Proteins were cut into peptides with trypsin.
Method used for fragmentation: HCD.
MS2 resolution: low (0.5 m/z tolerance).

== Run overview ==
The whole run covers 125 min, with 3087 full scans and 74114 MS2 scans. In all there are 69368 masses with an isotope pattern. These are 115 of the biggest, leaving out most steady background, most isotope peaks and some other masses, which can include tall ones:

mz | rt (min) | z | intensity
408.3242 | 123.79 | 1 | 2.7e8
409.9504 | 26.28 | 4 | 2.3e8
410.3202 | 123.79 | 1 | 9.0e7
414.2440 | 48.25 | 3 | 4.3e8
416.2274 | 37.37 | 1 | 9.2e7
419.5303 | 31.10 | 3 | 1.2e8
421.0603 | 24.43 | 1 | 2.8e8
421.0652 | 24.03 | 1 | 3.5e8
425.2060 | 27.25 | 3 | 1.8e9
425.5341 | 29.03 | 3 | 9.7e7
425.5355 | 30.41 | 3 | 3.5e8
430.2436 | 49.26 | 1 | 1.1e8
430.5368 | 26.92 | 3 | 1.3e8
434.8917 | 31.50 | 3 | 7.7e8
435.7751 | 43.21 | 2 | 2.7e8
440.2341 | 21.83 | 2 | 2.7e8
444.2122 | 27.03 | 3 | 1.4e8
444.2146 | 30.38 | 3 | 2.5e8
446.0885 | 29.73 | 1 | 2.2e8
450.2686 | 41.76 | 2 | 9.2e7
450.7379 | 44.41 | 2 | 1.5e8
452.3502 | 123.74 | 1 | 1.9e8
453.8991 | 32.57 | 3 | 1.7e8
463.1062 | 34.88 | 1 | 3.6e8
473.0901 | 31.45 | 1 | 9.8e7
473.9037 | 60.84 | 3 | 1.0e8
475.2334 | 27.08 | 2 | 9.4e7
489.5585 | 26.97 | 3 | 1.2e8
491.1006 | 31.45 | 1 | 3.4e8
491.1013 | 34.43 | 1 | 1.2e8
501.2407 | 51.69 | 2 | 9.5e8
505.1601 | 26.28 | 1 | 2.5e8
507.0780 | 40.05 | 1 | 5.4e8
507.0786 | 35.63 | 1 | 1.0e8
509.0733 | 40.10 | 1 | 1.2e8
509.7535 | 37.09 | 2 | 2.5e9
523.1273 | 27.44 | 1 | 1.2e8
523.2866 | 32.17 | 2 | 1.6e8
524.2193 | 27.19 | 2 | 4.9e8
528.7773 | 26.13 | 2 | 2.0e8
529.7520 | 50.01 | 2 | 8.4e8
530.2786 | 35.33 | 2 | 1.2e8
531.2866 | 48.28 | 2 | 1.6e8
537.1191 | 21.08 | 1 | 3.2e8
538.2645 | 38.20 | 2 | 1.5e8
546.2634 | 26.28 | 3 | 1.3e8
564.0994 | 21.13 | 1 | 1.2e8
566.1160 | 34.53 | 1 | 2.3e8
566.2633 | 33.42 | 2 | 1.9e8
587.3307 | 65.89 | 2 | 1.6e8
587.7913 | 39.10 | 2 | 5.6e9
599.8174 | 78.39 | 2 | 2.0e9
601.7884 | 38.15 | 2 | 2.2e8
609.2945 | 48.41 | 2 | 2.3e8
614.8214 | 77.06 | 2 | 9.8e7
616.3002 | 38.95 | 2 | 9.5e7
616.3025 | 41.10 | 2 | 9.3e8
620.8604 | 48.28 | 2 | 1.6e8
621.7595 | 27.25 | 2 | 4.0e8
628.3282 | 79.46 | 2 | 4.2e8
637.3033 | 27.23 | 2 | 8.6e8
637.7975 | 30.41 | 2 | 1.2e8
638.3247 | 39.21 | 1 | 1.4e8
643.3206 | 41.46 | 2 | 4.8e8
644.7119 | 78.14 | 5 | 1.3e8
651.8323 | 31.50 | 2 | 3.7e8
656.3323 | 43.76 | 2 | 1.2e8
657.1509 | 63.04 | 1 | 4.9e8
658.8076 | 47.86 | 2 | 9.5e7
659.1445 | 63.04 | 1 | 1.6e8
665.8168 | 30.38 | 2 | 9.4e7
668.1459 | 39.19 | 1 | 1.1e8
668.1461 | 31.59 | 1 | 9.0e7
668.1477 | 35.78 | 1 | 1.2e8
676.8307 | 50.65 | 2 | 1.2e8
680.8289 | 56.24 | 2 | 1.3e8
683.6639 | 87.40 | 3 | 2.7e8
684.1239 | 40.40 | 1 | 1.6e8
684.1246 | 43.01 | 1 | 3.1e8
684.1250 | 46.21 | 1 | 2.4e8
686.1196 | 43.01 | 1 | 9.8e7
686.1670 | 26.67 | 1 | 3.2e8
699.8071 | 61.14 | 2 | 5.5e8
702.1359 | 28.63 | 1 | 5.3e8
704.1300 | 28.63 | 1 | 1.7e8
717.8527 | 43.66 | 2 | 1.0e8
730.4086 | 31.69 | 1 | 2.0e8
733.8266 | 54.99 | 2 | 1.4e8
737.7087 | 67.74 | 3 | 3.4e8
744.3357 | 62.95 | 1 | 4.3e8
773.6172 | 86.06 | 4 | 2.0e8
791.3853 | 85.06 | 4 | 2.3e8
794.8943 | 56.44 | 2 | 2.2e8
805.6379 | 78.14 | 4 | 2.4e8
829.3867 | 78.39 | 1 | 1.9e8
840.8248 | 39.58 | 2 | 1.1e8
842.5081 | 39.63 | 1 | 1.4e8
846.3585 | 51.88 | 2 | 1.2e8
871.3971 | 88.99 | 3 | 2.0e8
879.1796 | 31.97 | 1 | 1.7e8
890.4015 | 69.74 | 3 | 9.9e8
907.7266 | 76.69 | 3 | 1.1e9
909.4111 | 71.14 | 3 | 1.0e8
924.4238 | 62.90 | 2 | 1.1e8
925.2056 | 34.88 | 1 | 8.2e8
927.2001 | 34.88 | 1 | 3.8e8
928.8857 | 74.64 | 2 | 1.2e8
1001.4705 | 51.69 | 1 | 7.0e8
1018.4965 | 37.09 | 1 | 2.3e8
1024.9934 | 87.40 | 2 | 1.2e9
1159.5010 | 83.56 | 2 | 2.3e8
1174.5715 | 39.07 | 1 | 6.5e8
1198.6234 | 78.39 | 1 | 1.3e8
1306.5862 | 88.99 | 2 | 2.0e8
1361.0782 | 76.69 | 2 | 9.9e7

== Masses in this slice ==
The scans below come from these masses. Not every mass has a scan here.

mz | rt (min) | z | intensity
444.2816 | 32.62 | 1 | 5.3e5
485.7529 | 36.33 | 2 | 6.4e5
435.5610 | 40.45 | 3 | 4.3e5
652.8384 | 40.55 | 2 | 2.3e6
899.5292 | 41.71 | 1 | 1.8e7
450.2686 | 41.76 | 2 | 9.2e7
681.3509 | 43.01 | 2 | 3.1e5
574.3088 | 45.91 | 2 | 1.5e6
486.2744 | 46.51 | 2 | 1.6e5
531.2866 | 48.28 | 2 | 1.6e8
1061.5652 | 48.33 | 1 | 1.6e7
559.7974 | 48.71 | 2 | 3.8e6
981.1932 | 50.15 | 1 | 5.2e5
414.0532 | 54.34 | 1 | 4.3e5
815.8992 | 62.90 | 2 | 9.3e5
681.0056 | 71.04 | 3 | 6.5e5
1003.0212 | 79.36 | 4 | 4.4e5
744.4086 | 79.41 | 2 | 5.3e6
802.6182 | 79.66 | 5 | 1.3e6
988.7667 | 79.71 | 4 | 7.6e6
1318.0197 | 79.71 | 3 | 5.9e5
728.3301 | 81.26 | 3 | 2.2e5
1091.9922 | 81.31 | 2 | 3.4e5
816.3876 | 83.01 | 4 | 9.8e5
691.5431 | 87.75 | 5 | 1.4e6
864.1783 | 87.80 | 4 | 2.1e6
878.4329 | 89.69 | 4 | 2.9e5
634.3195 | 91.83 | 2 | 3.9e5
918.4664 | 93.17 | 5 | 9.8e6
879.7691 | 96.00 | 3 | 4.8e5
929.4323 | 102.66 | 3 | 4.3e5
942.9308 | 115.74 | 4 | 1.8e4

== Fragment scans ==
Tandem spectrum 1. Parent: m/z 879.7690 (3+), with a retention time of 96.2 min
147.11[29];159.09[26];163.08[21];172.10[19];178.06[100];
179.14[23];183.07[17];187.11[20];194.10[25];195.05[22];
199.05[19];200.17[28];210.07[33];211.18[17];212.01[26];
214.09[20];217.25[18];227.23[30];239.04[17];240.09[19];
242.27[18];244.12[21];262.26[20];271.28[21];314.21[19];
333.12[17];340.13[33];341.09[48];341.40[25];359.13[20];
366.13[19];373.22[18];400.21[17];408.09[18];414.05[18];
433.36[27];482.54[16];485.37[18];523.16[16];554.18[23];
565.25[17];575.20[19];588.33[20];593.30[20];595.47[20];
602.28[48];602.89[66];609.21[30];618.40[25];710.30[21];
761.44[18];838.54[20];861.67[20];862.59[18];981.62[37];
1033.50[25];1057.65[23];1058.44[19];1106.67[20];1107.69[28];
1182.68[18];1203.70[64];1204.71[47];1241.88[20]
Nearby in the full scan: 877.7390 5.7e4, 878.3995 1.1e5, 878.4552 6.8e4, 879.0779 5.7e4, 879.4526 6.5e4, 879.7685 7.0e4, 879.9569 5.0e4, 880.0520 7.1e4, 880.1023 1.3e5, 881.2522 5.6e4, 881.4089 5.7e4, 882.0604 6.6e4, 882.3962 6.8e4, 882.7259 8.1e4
Call: no peptide assigned

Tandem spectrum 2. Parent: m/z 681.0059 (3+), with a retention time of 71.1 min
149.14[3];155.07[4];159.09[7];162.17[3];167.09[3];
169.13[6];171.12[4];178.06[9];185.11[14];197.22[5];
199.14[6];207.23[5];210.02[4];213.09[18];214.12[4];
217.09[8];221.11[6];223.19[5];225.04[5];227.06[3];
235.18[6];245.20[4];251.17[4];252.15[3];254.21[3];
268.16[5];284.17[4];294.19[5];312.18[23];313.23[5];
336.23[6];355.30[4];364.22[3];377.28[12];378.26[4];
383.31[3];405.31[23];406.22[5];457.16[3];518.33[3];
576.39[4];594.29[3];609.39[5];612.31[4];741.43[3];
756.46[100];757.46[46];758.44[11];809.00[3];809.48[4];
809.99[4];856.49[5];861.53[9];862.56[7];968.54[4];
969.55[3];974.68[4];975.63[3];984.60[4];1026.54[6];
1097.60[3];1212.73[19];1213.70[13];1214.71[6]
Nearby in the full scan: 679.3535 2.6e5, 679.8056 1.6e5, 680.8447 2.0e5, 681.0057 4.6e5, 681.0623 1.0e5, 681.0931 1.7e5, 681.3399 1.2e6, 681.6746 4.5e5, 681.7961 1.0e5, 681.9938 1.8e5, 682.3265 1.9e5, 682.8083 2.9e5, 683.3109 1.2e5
Call: DPVIPGIHPFPDPREPEE (prob. 0.40)
Peaks accounted for: y6 at 756.46, y6 M+1 at 757.46, b3 at 312.18, y10 at 1212.73, b2 at 213.09, a2 at 185.11, y10 M+1 at 1213.70, b3-H2O at 294.19, y8 at 968.54, a3 at 284.17, y14^2 at 809.00

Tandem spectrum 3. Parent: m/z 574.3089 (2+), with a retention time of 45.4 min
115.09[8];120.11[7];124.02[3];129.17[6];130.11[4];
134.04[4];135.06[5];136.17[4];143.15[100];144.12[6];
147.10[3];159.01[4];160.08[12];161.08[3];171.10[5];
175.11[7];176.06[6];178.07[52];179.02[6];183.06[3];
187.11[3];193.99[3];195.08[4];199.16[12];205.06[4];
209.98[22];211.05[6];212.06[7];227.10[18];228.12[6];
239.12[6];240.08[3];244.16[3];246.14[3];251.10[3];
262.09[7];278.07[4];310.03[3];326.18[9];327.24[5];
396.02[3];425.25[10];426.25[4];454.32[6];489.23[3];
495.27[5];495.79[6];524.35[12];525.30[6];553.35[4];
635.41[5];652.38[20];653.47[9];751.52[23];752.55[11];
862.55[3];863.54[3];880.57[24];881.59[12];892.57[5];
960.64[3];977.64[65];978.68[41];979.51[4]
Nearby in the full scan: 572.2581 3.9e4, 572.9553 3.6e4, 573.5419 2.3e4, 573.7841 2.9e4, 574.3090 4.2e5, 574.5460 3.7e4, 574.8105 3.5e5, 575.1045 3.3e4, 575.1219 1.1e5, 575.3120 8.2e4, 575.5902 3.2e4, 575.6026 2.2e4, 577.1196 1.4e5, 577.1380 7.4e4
Call: GIPEVQVYSR (prob. 0.99)
Peaks accounted for: a2 at 143.15, y8 at 977.64, y8 M+1 at 978.68, y7 at 880.57, y6 at 751.52, y5 at 652.38, y7 M+1 at 881.59, y4 at 524.35, y6 M+1 at 752.55, y3 at 425.25, y5 M+1 at 653.47, y1 at 175.11, y2 at 262.09, y5-NH3 at 635.41, b2 at 171.10, y3 M+1 at 426.25, y2-H2O at 244.16, y7-NH3 at 863.54, y7-H2O at 862.55

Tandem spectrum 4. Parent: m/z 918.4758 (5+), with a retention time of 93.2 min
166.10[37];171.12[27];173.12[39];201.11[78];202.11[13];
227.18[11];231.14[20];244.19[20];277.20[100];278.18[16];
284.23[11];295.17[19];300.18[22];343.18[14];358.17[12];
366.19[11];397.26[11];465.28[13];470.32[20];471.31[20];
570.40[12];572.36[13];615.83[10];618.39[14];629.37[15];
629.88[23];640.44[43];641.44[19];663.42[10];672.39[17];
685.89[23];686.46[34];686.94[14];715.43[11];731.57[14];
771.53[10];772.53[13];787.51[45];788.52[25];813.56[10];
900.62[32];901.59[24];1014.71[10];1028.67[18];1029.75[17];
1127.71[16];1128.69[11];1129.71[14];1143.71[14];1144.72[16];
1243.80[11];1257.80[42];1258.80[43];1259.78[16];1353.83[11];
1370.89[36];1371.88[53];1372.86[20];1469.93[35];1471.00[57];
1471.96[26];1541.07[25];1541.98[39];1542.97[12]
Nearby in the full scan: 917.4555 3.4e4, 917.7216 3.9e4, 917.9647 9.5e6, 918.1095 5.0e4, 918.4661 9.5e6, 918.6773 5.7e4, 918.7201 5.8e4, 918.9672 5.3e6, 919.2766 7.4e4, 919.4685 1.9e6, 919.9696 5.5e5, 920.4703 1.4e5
Call: ADRTRPVPGGTTVLVELTPDIHIC[Carbamidomethyl]GLC[Carbamidomethyl]KQQFNNLDAFVAHK (prob. 0.55)
Peaks accounted for: y7 at 787.51, y25^2 at 1469.93, y8 at 900.62, y7 M+1 at 788.52, y6 at 672.39, b3 at 343.18, a5 at 572.36, y2 at 284.23, y9 at 1014.71

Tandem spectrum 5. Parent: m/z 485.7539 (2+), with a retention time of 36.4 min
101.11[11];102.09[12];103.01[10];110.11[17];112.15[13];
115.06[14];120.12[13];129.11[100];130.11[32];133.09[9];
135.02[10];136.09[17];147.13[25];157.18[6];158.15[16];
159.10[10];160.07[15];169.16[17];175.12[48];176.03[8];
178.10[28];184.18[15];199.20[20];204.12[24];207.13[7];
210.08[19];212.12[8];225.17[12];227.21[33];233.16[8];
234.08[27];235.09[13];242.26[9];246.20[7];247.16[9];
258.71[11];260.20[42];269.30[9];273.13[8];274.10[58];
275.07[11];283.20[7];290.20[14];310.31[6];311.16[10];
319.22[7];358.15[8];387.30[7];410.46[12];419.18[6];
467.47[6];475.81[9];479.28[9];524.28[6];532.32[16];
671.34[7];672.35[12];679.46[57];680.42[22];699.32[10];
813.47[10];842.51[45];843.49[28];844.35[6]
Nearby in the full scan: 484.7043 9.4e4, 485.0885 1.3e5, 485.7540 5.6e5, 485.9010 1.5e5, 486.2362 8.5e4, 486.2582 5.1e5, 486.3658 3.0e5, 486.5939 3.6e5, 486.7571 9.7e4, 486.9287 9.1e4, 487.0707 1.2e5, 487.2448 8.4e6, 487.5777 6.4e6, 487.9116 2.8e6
Call: KYFLEDR (prob. 0.99)
Peaks accounted for: y5 at 679.46, y1 at 175.12, y6 at 842.51, y6 M+1 at 843.49, y5 M+1 at 680.42, immonium Y at 136.09, y4 at 532.32, y1-NH3 at 158.15, y2 at 290.20, immonium F at 120.12, a1 at 101.11, y2-NH3 at 273.13, y1-H2O at 157.18, a4 at 524.28, y3 at 419.18

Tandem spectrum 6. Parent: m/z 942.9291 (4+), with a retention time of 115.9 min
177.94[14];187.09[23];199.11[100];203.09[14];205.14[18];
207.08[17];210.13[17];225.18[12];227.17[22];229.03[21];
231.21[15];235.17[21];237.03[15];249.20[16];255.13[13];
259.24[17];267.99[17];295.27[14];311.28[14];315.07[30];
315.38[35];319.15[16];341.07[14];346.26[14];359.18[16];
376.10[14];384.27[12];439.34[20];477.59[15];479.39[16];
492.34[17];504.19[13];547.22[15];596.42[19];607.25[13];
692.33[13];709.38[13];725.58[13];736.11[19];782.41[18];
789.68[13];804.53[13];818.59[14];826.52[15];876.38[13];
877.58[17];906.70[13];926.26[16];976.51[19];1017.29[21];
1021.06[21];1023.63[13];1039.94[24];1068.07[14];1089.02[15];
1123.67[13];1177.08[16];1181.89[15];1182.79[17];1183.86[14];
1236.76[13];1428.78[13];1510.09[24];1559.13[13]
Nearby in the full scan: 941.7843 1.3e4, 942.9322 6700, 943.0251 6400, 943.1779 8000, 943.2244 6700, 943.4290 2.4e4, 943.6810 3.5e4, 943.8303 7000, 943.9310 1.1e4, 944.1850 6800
Call: no reliable match

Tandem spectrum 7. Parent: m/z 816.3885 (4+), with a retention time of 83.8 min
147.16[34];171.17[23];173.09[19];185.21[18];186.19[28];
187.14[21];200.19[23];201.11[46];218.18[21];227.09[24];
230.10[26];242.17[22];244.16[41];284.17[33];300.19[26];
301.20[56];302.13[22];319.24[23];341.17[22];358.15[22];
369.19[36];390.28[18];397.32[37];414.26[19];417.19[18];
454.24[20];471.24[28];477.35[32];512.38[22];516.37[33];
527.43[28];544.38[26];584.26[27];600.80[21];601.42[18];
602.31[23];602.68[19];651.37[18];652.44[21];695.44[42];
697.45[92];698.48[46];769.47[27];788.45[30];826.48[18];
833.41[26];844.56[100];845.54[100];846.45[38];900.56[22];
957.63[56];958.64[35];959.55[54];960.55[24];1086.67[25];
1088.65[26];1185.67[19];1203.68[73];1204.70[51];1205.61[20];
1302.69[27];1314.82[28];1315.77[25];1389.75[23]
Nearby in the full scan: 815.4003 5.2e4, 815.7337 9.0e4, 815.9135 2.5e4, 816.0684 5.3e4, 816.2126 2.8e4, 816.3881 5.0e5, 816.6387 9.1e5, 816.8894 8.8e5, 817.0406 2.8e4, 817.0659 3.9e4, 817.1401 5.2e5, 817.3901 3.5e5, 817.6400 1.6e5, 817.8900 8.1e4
Call: AATPRSLFPSGDDLDSSQLQMEPDEVDTLK (prob. 0.85)
Peaks accounted for: b8 at 844.56, b7 at 697.45, b7 M+1 at 698.48, b3 at 244.16, y1 at 147.16, b9^2 at 471.24, b6 at 584.26, y2-H2O at 242.17, b4 at 341.17, b12^2 at 600.80, b8-H2O at 826.48

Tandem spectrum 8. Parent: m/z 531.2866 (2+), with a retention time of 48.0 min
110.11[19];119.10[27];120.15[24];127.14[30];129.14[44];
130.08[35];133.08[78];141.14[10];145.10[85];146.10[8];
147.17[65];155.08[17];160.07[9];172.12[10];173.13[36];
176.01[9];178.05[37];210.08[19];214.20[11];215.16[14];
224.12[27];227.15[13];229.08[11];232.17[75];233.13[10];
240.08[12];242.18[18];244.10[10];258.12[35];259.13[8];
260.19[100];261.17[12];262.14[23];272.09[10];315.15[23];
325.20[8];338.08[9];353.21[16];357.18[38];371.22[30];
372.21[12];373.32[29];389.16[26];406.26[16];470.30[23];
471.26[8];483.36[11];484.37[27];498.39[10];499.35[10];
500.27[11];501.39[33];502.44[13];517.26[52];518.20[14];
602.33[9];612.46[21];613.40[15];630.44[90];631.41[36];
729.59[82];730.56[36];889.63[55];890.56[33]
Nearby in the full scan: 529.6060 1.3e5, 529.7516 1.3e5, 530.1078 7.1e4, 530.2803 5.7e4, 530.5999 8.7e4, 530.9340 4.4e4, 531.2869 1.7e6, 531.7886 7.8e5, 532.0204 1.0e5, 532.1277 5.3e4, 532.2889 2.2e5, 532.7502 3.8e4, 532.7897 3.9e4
Call: ATC[Carbamidomethyl]VEQILK (prob. 0.99)
Peaks accounted for: y2 at 260.19, y5 at 630.44, a2 at 145.10, y6 at 729.59, y1 at 147.17, y7 at 889.63, y1-H2O at 129.14, y6 M+1 at 730.56, y5 M+1 at 631.41, b2 at 173.13, y7 M+1 at 890.56, y4 at 501.39, y3 at 373.32, y4-NH3 at 484.37, b3-H2O at 315.15, y5-H2O at 612.46, b2-H2O at 155.08, y4 M+1 at 502.44

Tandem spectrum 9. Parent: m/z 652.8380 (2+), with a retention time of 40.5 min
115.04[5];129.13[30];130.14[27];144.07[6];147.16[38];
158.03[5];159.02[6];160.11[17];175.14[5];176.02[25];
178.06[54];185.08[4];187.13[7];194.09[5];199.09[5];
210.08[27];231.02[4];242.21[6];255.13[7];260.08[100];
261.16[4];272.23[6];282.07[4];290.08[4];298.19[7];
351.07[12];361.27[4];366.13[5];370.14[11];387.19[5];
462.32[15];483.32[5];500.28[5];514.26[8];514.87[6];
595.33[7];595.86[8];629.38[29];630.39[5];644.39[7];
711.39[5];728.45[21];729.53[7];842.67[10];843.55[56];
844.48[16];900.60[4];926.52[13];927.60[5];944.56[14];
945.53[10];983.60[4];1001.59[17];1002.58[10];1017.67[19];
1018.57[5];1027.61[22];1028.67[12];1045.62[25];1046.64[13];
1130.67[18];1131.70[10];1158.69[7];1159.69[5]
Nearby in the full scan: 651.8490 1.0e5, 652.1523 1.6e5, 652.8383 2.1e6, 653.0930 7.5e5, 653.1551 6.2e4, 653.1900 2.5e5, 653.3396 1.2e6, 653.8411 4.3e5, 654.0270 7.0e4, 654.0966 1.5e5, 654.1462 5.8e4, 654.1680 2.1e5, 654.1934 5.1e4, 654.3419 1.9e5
Call: DRDLEVDTTLK (prob. 0.99)
Peaks accounted for: y2 at 260.08, b7 at 843.55, y1 at 147.16, y1-H2O at 129.13, b5 at 629.38, b9 at 1045.62, b9-H2O at 1027.61, b6 at 728.45, a10 at 1130.67, b7 M+1 at 844.48, y4 at 462.32, b8 at 944.56, b9 M+1 at 1046.64, b8-H2O at 926.52, b9-H2O M+1 at 1028.67, b3-NH3 at 370.14, b8 M+1 at 945.53, b6 M+1 at 729.53, y10^2 at 595.33, b10 at 1158.69, b2-NH3 at 255.13, b2 at 272.23, y2-H2O at 242.21, b4 at 500.28, b3 at 387.19, b6-NH3 at 711.39, b5 M+1 at 630.39, b10 M+1 at 1159.69, b4-NH3 at 483.32, y8-H2O at 900.60, y3 at 361.27

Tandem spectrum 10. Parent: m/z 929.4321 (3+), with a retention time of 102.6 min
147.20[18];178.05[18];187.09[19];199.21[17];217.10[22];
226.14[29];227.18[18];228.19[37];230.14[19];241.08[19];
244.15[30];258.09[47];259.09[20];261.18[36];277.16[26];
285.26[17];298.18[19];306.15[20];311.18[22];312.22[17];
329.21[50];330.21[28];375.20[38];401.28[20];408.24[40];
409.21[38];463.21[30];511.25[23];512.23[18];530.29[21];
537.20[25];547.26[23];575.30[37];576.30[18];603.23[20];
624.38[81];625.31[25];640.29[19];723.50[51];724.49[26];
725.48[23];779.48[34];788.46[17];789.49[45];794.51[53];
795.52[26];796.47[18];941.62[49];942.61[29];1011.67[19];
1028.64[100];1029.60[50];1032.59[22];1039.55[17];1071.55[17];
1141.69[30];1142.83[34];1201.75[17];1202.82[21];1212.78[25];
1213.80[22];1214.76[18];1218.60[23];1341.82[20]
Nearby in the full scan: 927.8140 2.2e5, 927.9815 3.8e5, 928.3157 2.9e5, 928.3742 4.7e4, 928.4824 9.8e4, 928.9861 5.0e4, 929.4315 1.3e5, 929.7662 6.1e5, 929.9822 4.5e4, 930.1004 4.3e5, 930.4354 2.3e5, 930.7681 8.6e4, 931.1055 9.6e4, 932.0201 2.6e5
Call: GGLM[Oxidation]EADVNEEGVQEALSFAVSEFNK (prob. 0.99)
Peaks accounted for: y9 at 1028.64, y5 at 624.38, y7 at 794.51, y6 at 723.50, y9 M+1 at 1029.60, y8 at 941.62, b8 at 789.49, y3 at 408.24, b4 at 375.20, b6 at 575.30, b3 at 228.19, y2 at 261.18, y10 at 1141.69, y7 M+1 at 795.52, y6 M+1 at 724.49, y11 at 1212.78, y5 M+1 at 625.31, b12 at 1218.60, y11 M+1 at 1213.80, b10 or b20^2 at 1032.59, y12 at 1341.82, b6 M+1 at 576.30, y1 at 147.20

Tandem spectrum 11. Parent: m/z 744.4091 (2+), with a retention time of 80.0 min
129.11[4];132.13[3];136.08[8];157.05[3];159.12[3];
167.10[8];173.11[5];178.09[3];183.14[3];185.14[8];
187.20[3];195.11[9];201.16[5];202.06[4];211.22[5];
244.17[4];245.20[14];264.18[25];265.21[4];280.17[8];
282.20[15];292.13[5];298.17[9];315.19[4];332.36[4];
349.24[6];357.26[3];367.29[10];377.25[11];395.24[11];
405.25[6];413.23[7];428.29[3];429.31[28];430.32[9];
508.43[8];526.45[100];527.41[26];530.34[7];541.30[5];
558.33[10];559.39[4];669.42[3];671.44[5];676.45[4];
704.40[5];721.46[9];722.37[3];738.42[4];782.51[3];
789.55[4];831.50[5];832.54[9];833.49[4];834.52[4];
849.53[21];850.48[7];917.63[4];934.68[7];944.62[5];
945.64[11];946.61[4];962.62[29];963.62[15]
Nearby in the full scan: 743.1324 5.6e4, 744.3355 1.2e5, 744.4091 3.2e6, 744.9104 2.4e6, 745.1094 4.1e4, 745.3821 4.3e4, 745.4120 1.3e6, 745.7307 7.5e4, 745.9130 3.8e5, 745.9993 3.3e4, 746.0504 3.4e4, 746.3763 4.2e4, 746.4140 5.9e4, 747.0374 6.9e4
Call: KDSNLYQLPPSLL (prob. 0.99)
Peaks accounted for: y5 at 526.45, b8 at 962.62, y4 at 429.31, y5 M+1 at 527.41, b7 at 849.53, b8 M+1 at 963.62, y2 at 245.20, b8-NH3 at 945.64, b5 at 558.33, b6 at 721.46, b7-NH3 at 832.54, y4 M+1 at 430.32, y5-H2O at 508.43, immonium Y at 136.08, a5 at 530.34, b7 M+1 at 850.48, b6-NH3 at 704.40, b5-NH3 at 541.30, b7-H2O at 831.50, b8-H2O at 944.62, b8-NH3 M+1 at 946.61, y3 at 332.36, b2 at 244.17, b7-NH3 M+1 at 833.49, b5 M+1 at 559.39, b6 M+1 at 722.37, b4-NH3 at 428.29, y1 at 132.13

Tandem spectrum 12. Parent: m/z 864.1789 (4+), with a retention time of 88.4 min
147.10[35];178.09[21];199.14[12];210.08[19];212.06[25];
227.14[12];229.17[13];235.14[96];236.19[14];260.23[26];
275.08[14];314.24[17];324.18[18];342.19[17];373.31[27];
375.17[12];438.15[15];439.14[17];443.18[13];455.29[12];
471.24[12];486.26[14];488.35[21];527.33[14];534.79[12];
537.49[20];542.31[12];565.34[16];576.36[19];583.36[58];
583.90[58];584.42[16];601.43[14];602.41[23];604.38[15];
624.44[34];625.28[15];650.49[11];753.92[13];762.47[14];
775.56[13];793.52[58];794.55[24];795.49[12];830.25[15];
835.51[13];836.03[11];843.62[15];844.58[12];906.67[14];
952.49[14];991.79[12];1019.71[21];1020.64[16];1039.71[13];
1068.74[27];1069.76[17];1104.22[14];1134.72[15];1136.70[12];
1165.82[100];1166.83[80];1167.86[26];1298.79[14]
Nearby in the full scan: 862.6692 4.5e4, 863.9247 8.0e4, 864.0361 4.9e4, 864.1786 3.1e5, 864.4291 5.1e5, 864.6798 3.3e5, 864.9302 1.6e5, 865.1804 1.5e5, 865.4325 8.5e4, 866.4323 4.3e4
Call: HPPEDGKPNYLNC[Carbamidomethyl]YVYGFHPPQIEIDLLK (prob. 0.99)
Peaks accounted for: y10 at 1165.82, b2 at 235.14, y10 M+1 at 1166.83, y10^2 at 583.36, y1 at 147.10, y9 at 1068.74, y3 at 373.31, y2 at 260.23, y4 at 488.35, b5 at 576.36, y9 M+1 at 1069.76, b3-H2O at 314.24, y7 or b14^2 at 843.62, y21^2 at 1298.79, y5 at 601.43, y13^2 at 753.92, b4-H2O at 443.18, y14^2 at 835.51

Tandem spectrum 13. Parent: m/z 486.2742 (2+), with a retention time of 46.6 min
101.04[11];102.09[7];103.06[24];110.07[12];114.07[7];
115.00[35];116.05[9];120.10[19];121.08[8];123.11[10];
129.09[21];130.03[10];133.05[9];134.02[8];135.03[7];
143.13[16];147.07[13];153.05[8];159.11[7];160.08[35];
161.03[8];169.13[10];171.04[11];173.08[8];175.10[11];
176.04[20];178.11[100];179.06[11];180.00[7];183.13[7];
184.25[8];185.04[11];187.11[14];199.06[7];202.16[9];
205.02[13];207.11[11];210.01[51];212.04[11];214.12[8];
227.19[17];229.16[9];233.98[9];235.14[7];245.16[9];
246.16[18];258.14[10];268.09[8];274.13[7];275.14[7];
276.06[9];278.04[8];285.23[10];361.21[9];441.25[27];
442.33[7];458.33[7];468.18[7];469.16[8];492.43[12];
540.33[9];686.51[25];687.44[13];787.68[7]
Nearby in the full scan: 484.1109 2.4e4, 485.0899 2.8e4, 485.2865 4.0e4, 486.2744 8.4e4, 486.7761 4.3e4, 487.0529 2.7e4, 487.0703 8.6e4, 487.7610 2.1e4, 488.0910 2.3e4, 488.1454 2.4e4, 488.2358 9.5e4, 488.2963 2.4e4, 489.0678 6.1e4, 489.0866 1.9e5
Call: VSVPEVDVK (prob. 0.90)
Peaks accounted for: y6 at 686.51, y1-H2O at 129.09, y2 at 246.16, b2 at 187.11, y1 at 147.07, y6 M+1 at 687.44, b2-H2O at 169.13, a3 at 258.14, y3 at 361.21, y2-NH3 at 229.16, b3-H2O at 268.09, a2 at 159.11

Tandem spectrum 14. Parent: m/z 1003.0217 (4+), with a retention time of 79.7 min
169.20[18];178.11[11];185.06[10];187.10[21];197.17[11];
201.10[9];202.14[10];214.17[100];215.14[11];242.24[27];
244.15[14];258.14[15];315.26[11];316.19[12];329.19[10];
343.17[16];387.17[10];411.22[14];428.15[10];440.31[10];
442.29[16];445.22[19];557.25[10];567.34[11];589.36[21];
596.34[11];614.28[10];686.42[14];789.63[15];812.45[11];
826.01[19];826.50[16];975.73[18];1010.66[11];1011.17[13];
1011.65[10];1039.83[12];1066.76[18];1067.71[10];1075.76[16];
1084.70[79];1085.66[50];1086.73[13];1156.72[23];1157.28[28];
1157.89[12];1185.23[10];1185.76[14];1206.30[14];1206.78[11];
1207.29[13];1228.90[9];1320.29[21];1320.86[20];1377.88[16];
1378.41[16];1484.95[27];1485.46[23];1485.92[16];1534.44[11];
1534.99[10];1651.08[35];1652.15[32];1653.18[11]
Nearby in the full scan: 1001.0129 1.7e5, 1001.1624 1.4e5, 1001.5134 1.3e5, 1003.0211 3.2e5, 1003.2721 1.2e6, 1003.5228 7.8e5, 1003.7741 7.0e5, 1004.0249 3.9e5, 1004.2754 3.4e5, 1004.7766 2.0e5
Call: [Carbamidomethyl]-AISNNEADAVTLDGGLVYEAGLKPNNLKPVVAEFHGTK (prob. 0.40)
Peaks accounted for: a2 at 214.17, y10 at 1084.70, y10 M+1 at 1085.66, y15 at 1651.08, y15 M+1 at 1652.15, b2 at 242.24, y21^2 at 1156.72, y5 at 589.36, y15^2 at 826.01, y4 at 442.29, y22^2 at 1206.30, b6 at 686.42, y19^2 at 1010.66, b3 at 329.19, b5 at 557.25, b24^2 at 1228.90

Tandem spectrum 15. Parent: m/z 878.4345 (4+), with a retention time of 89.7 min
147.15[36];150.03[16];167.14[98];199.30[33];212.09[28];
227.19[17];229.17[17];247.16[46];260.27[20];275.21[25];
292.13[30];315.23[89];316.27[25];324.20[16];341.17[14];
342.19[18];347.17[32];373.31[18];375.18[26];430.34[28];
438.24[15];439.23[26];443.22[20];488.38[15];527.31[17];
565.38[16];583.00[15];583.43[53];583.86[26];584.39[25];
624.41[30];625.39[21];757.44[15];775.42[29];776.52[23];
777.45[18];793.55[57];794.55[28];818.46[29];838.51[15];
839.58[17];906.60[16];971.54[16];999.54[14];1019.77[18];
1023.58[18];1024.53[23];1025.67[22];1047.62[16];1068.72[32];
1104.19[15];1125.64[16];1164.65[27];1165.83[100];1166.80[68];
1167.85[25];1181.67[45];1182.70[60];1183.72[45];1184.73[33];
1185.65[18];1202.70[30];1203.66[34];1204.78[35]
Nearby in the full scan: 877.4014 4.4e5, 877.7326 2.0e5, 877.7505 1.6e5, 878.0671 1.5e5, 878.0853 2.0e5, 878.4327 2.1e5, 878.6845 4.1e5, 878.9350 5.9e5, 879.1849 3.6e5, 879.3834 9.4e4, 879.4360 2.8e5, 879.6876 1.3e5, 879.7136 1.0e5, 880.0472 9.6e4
Call: [Carbamidomethyl]-HPPEDGKPNYLNC[Carbamidomethyl]YVYGFHPPQIEIDLLK (prob. 0.20); H[Carbamidomethyl]PPEDGKPNYLNC[Carbamidomethyl]YVYGFHPPQIEIDLLK (prob. 0.15)
Fragments explained for the leading candidate: y10 at 1165.83, a1 at 167.14, y10 M+1 at 1166.80, y10^2 or y5-H2O at 583.43, y1 at 147.15, y9 at 1068.72, b2 at 292.13, b7 at 818.46, a10 or b19-H2O^2 at 1164.65, y2 at 260.27, y3 at 373.31, y4 at 488.38

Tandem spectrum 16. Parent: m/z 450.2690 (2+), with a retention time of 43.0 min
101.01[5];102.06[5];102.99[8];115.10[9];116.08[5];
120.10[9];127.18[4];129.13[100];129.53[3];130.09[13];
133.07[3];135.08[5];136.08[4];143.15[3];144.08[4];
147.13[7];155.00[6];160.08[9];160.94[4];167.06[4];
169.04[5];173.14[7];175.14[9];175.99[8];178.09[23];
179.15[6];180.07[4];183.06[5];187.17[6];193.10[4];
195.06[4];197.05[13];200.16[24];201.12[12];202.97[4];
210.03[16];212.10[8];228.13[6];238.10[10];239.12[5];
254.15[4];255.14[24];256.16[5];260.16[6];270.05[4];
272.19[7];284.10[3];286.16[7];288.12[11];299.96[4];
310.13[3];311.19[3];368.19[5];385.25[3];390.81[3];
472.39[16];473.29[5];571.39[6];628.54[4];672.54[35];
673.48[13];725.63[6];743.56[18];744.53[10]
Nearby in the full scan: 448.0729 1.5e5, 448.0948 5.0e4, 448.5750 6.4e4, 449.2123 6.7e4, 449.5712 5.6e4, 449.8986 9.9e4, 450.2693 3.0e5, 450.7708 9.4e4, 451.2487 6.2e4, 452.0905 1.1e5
Call: KVSLEAPR (prob. 0.95)
Peaks accounted for: y6 at 672.54, a2 at 200.16, y2-NH3 at 255.14, y4 at 472.39, b2-H2O at 210.03, y6 M+1 at 673.48, y1 at 175.14, y2 at 272.19, b7 at 725.63, y4 M+1 at 473.29, b6 at 628.54

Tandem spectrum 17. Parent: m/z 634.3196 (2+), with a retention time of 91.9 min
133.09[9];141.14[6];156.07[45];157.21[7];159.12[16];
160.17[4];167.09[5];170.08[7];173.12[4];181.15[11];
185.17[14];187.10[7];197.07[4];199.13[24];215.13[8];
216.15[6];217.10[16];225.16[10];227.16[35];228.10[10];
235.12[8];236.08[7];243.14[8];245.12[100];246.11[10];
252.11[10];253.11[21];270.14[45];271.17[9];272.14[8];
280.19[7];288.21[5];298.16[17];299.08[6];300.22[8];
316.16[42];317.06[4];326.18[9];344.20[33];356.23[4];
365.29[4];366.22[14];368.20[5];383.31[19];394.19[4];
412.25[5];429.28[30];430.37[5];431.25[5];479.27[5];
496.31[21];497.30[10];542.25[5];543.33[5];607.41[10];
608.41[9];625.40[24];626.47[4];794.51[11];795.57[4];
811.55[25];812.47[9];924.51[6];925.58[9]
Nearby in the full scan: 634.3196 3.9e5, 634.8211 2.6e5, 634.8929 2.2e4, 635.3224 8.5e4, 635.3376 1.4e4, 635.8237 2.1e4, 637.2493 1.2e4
Call: EDVIWELLNH (prob. 0.99)
Peaks accounted for: b2 at 245.12, y2 at 270.14, y1 at 156.07, a3 at 316.16, b2-H2O at 227.16, b3 at 344.20, a4 at 429.28, y6 at 811.55, y4 at 496.31, y2-NH3 at 253.11, y3 at 383.31, a2 at 217.10, immonium W at 159.12, y3-NH3 at 366.22, y2-H2O at 252.11, y5-H2O at 607.41, y6 M+1 at 812.47, b3-H2O at 326.18, y7 at 924.51, y4-NH3 at 479.27, y3-H2O at 365.29

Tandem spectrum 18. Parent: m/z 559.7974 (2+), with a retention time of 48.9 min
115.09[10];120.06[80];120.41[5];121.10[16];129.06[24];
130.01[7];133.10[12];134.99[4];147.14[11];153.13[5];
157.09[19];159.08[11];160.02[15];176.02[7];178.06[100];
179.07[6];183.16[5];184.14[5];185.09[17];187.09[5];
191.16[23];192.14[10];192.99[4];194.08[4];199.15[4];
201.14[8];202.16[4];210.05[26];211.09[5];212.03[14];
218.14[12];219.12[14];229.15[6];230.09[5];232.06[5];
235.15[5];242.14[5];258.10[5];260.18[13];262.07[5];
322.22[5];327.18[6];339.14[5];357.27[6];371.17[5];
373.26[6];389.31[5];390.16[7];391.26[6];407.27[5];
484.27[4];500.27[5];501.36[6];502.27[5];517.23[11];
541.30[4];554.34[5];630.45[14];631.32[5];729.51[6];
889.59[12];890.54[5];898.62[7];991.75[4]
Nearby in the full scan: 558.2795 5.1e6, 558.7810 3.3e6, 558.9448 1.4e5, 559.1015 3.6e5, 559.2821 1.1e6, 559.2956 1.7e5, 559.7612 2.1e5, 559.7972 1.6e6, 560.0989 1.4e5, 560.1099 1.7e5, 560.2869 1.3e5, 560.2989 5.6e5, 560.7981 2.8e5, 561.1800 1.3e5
Call: [Carbamidomethyl]-ATC[Carbamidomethyl]VEQILK (prob. 0.30)
Peaks accounted for: b1 at 129.06, b2-H2O at 212.03, y5 at 630.45, y2 at 260.18, y7 at 889.59, y1 at 147.14, b3 at 390.16, y3 at 373.26, y6 at 729.51, y4 at 501.36, b2 at 230.09, y5 M+1 at 631.32, y7 M+1 at 890.54, y4-NH3 at 484.27

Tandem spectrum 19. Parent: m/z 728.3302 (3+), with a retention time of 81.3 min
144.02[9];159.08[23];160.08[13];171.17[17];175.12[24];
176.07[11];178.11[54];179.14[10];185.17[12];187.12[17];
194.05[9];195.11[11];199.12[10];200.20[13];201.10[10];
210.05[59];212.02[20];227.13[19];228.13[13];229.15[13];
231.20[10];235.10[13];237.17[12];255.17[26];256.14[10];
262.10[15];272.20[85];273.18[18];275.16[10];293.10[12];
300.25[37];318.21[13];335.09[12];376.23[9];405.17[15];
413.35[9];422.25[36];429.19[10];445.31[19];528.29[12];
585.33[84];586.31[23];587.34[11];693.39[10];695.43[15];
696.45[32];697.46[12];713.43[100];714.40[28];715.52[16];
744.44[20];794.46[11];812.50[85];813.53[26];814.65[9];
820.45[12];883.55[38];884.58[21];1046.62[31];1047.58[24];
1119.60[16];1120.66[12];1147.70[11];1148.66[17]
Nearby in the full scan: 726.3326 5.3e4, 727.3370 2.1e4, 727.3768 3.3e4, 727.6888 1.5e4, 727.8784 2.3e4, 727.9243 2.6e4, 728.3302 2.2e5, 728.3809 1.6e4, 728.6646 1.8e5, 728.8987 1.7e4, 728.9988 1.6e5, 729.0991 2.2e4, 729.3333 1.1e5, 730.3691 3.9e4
Call: WIIDTDYETYAVQYSC[Carbamidomethyl]R (prob. 0.99)
Peaks accounted for: y5 at 713.43, a2 at 272.20, y6 at 812.50, y4 at 585.33, y7 at 883.55, b2 at 300.25, y3 at 422.25, y8 at 1046.62, y5 M+1 at 714.40, y6 M+1 at 813.53, y8 M+1 at 1047.58, y1 at 175.12, y4 M+1 at 586.31, y7 M+1 at 884.58, b6 at 744.44, b9-H2O at 1119.60, y2-NH3 at 318.21, b4 at 528.29, y2 at 335.09, b9-H2O M+1 at 1120.66, y6-H2O at 794.46, y9 at 1147.70, b3 at 413.35

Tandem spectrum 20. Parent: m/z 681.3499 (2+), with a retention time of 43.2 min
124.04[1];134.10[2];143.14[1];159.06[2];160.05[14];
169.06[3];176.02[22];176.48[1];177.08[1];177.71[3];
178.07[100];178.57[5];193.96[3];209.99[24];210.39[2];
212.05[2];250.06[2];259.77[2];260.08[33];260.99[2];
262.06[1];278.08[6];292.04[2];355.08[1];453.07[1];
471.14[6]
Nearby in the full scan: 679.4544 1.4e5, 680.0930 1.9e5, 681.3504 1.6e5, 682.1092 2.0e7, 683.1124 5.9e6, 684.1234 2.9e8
Call: unassigned

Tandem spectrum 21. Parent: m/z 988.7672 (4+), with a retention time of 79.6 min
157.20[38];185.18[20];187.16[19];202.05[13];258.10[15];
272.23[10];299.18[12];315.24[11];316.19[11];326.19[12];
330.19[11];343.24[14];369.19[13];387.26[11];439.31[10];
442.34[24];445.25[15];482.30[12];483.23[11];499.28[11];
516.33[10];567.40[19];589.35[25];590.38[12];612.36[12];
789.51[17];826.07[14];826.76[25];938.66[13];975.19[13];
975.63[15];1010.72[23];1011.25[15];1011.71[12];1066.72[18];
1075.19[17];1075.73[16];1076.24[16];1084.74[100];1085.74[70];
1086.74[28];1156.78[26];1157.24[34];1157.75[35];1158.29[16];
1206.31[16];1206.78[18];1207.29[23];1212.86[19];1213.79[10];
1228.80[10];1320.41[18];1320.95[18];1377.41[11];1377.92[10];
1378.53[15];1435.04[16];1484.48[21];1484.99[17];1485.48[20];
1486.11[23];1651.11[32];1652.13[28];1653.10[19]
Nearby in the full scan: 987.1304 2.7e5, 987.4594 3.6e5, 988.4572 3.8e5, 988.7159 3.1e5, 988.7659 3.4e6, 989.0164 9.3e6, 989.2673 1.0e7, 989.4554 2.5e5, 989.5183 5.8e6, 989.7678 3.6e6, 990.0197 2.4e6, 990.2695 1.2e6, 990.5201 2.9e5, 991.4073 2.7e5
Call: AISNNEADAVTLDGGLVYEAGLKPNNLKPVVAEFHGTK (prob. 0.90)
Peaks accounted for: y10 at 1084.74, y10 M+1 at 1085.74, a2 at 157.20, y15 at 1651.11, y15 M+1 at 1652.13, y21^2 at 1156.78, y5 at 589.35, y4 at 442.34, y19^2 at 1010.72, y28^2 at 1484.48, b2 at 185.18, y11 at 1212.86, y7 at 789.51, y20^2 at 1075.19, y22^2 at 1206.31, b28^2 at 1435.04, y15^2 at 826.07, y18^2 at 975.19, b5-H2O at 482.30, b6-NH3 at 612.36, y5 M+1 at 590.38, y26^2 at 1377.41, y11 M+1 at 1213.79, b3 at 272.23

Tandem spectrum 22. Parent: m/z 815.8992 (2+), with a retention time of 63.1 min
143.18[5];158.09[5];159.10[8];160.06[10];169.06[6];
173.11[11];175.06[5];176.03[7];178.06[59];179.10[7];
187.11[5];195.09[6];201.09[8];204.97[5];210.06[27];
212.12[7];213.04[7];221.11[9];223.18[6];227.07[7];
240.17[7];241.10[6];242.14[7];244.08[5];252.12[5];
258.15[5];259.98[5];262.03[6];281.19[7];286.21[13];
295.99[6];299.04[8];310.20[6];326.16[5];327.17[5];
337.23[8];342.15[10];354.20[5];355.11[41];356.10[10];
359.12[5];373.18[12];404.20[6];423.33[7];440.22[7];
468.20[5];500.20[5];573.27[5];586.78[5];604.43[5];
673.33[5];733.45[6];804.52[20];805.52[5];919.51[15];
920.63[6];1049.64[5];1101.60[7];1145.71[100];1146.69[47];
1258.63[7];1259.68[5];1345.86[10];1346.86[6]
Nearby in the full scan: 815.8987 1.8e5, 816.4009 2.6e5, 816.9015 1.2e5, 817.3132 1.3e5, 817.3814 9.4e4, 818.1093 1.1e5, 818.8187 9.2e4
Call: DGLSLPEDAETVTAGR (prob. 0.99)
Peaks accounted for: y11 at 1145.71, y11 M+1 at 1146.69, b4-H2O at 355.11, y8 at 804.52, y9 at 919.51, b3 at 286.21, b4 at 373.18, b2 at 173.11, b4-H2O M+1 at 356.10, y13 at 1345.86, y12 at 1258.63, y13 M+1 at 1346.86, y9 M+1 at 920.63, y7 at 733.45, y4 at 404.20, y8 M+1 at 805.52, y12 M+1 at 1259.68, a3 at 258.15, y1 at 175.06, y1-NH3 at 158.09, y6 at 604.43

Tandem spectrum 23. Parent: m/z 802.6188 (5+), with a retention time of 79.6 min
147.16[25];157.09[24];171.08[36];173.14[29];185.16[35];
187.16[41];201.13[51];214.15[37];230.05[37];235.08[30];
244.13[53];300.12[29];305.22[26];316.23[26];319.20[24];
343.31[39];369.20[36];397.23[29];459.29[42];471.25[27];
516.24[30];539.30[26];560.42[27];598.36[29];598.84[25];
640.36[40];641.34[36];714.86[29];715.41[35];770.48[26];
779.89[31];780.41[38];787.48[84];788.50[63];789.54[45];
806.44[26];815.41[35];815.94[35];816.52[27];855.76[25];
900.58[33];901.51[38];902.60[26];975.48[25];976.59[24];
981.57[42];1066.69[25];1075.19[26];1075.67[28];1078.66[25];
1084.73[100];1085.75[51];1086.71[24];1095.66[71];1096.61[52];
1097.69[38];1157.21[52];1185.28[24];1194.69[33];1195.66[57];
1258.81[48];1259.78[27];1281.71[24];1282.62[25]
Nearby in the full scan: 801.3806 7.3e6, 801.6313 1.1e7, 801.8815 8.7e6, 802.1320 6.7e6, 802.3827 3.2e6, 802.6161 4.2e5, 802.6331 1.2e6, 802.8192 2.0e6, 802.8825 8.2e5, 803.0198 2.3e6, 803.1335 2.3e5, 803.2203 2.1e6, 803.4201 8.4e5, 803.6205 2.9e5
Call: unknown

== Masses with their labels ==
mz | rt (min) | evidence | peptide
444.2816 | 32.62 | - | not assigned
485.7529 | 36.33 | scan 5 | KYFLEDR
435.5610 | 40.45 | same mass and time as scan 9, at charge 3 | DRDLEVDTTLK
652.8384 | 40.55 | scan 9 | DRDLEVDTTLK
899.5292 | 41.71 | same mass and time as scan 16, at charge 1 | KVSLEAPR
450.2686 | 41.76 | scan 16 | KVSLEAPR
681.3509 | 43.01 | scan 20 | not assigned
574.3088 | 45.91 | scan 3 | GIPEVQVYSR
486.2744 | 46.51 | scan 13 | VSVPEVDVK
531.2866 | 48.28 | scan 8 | ATC[Carbamidomethyl]VEQILK
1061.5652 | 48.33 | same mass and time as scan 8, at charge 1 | ATC[Carbamidomethyl]VEQILK
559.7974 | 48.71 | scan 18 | [Carbamidomethyl]-ATC[Carbamidomethyl]VEQILK (only a guess)
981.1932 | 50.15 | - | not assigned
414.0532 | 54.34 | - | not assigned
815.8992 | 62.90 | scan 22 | DGLSLPEDAETVTAGR
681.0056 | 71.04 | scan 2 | DPVIPGIHPFPDPREPEE (only a guess)
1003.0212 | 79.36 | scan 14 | [Carbamidomethyl]-AISNNEADAVTLDGGLVYEAGLKPNNLKPVVAEFHGTK (only a guess)
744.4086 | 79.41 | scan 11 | KDSNLYQLPPSLL
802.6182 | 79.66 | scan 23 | not assigned
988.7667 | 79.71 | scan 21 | AISNNEADAVTLDGGLVYEAGLKPNNLKPVVAEFHGTK
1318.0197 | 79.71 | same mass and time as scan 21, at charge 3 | AISNNEADAVTLDGGLVYEAGLKPNNLKPVVAEFHGTK
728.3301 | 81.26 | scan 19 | WIIDTDYETYAVQYSC[Carbamidomethyl]R
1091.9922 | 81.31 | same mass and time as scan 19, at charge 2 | WIIDTDYETYAVQYSC[Carbamidomethyl]R
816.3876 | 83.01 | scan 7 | AATPRSLFPSGDDLDSSQLQMEPDEVDTLK
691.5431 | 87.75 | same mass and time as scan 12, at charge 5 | HPPEDGKPNYLNC[Carbamidomethyl]YVYGFHPPQIEIDLLK
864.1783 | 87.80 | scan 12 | HPPEDGKPNYLNC[Carbamidomethyl]YVYGFHPPQIEIDLLK
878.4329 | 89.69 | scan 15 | [Carbamidomethyl]-HPPEDGKPNYLNC[Carbamidomethyl]YVYGFHPPQIEIDLLK (only a guess)
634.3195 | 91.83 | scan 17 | EDVIWELLNH
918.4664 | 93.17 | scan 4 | ADRTRPVPGGTTVLVELTPDIHIC[Carbamidomethyl]GLC[Carbamidomethyl]KQQFNNLDAFVAHK (uncertain)
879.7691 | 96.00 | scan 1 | not assigned
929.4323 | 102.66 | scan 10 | GGLM[Oxidation]EADVNEEGVQEALSFAVSEFNK
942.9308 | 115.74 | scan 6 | not assigned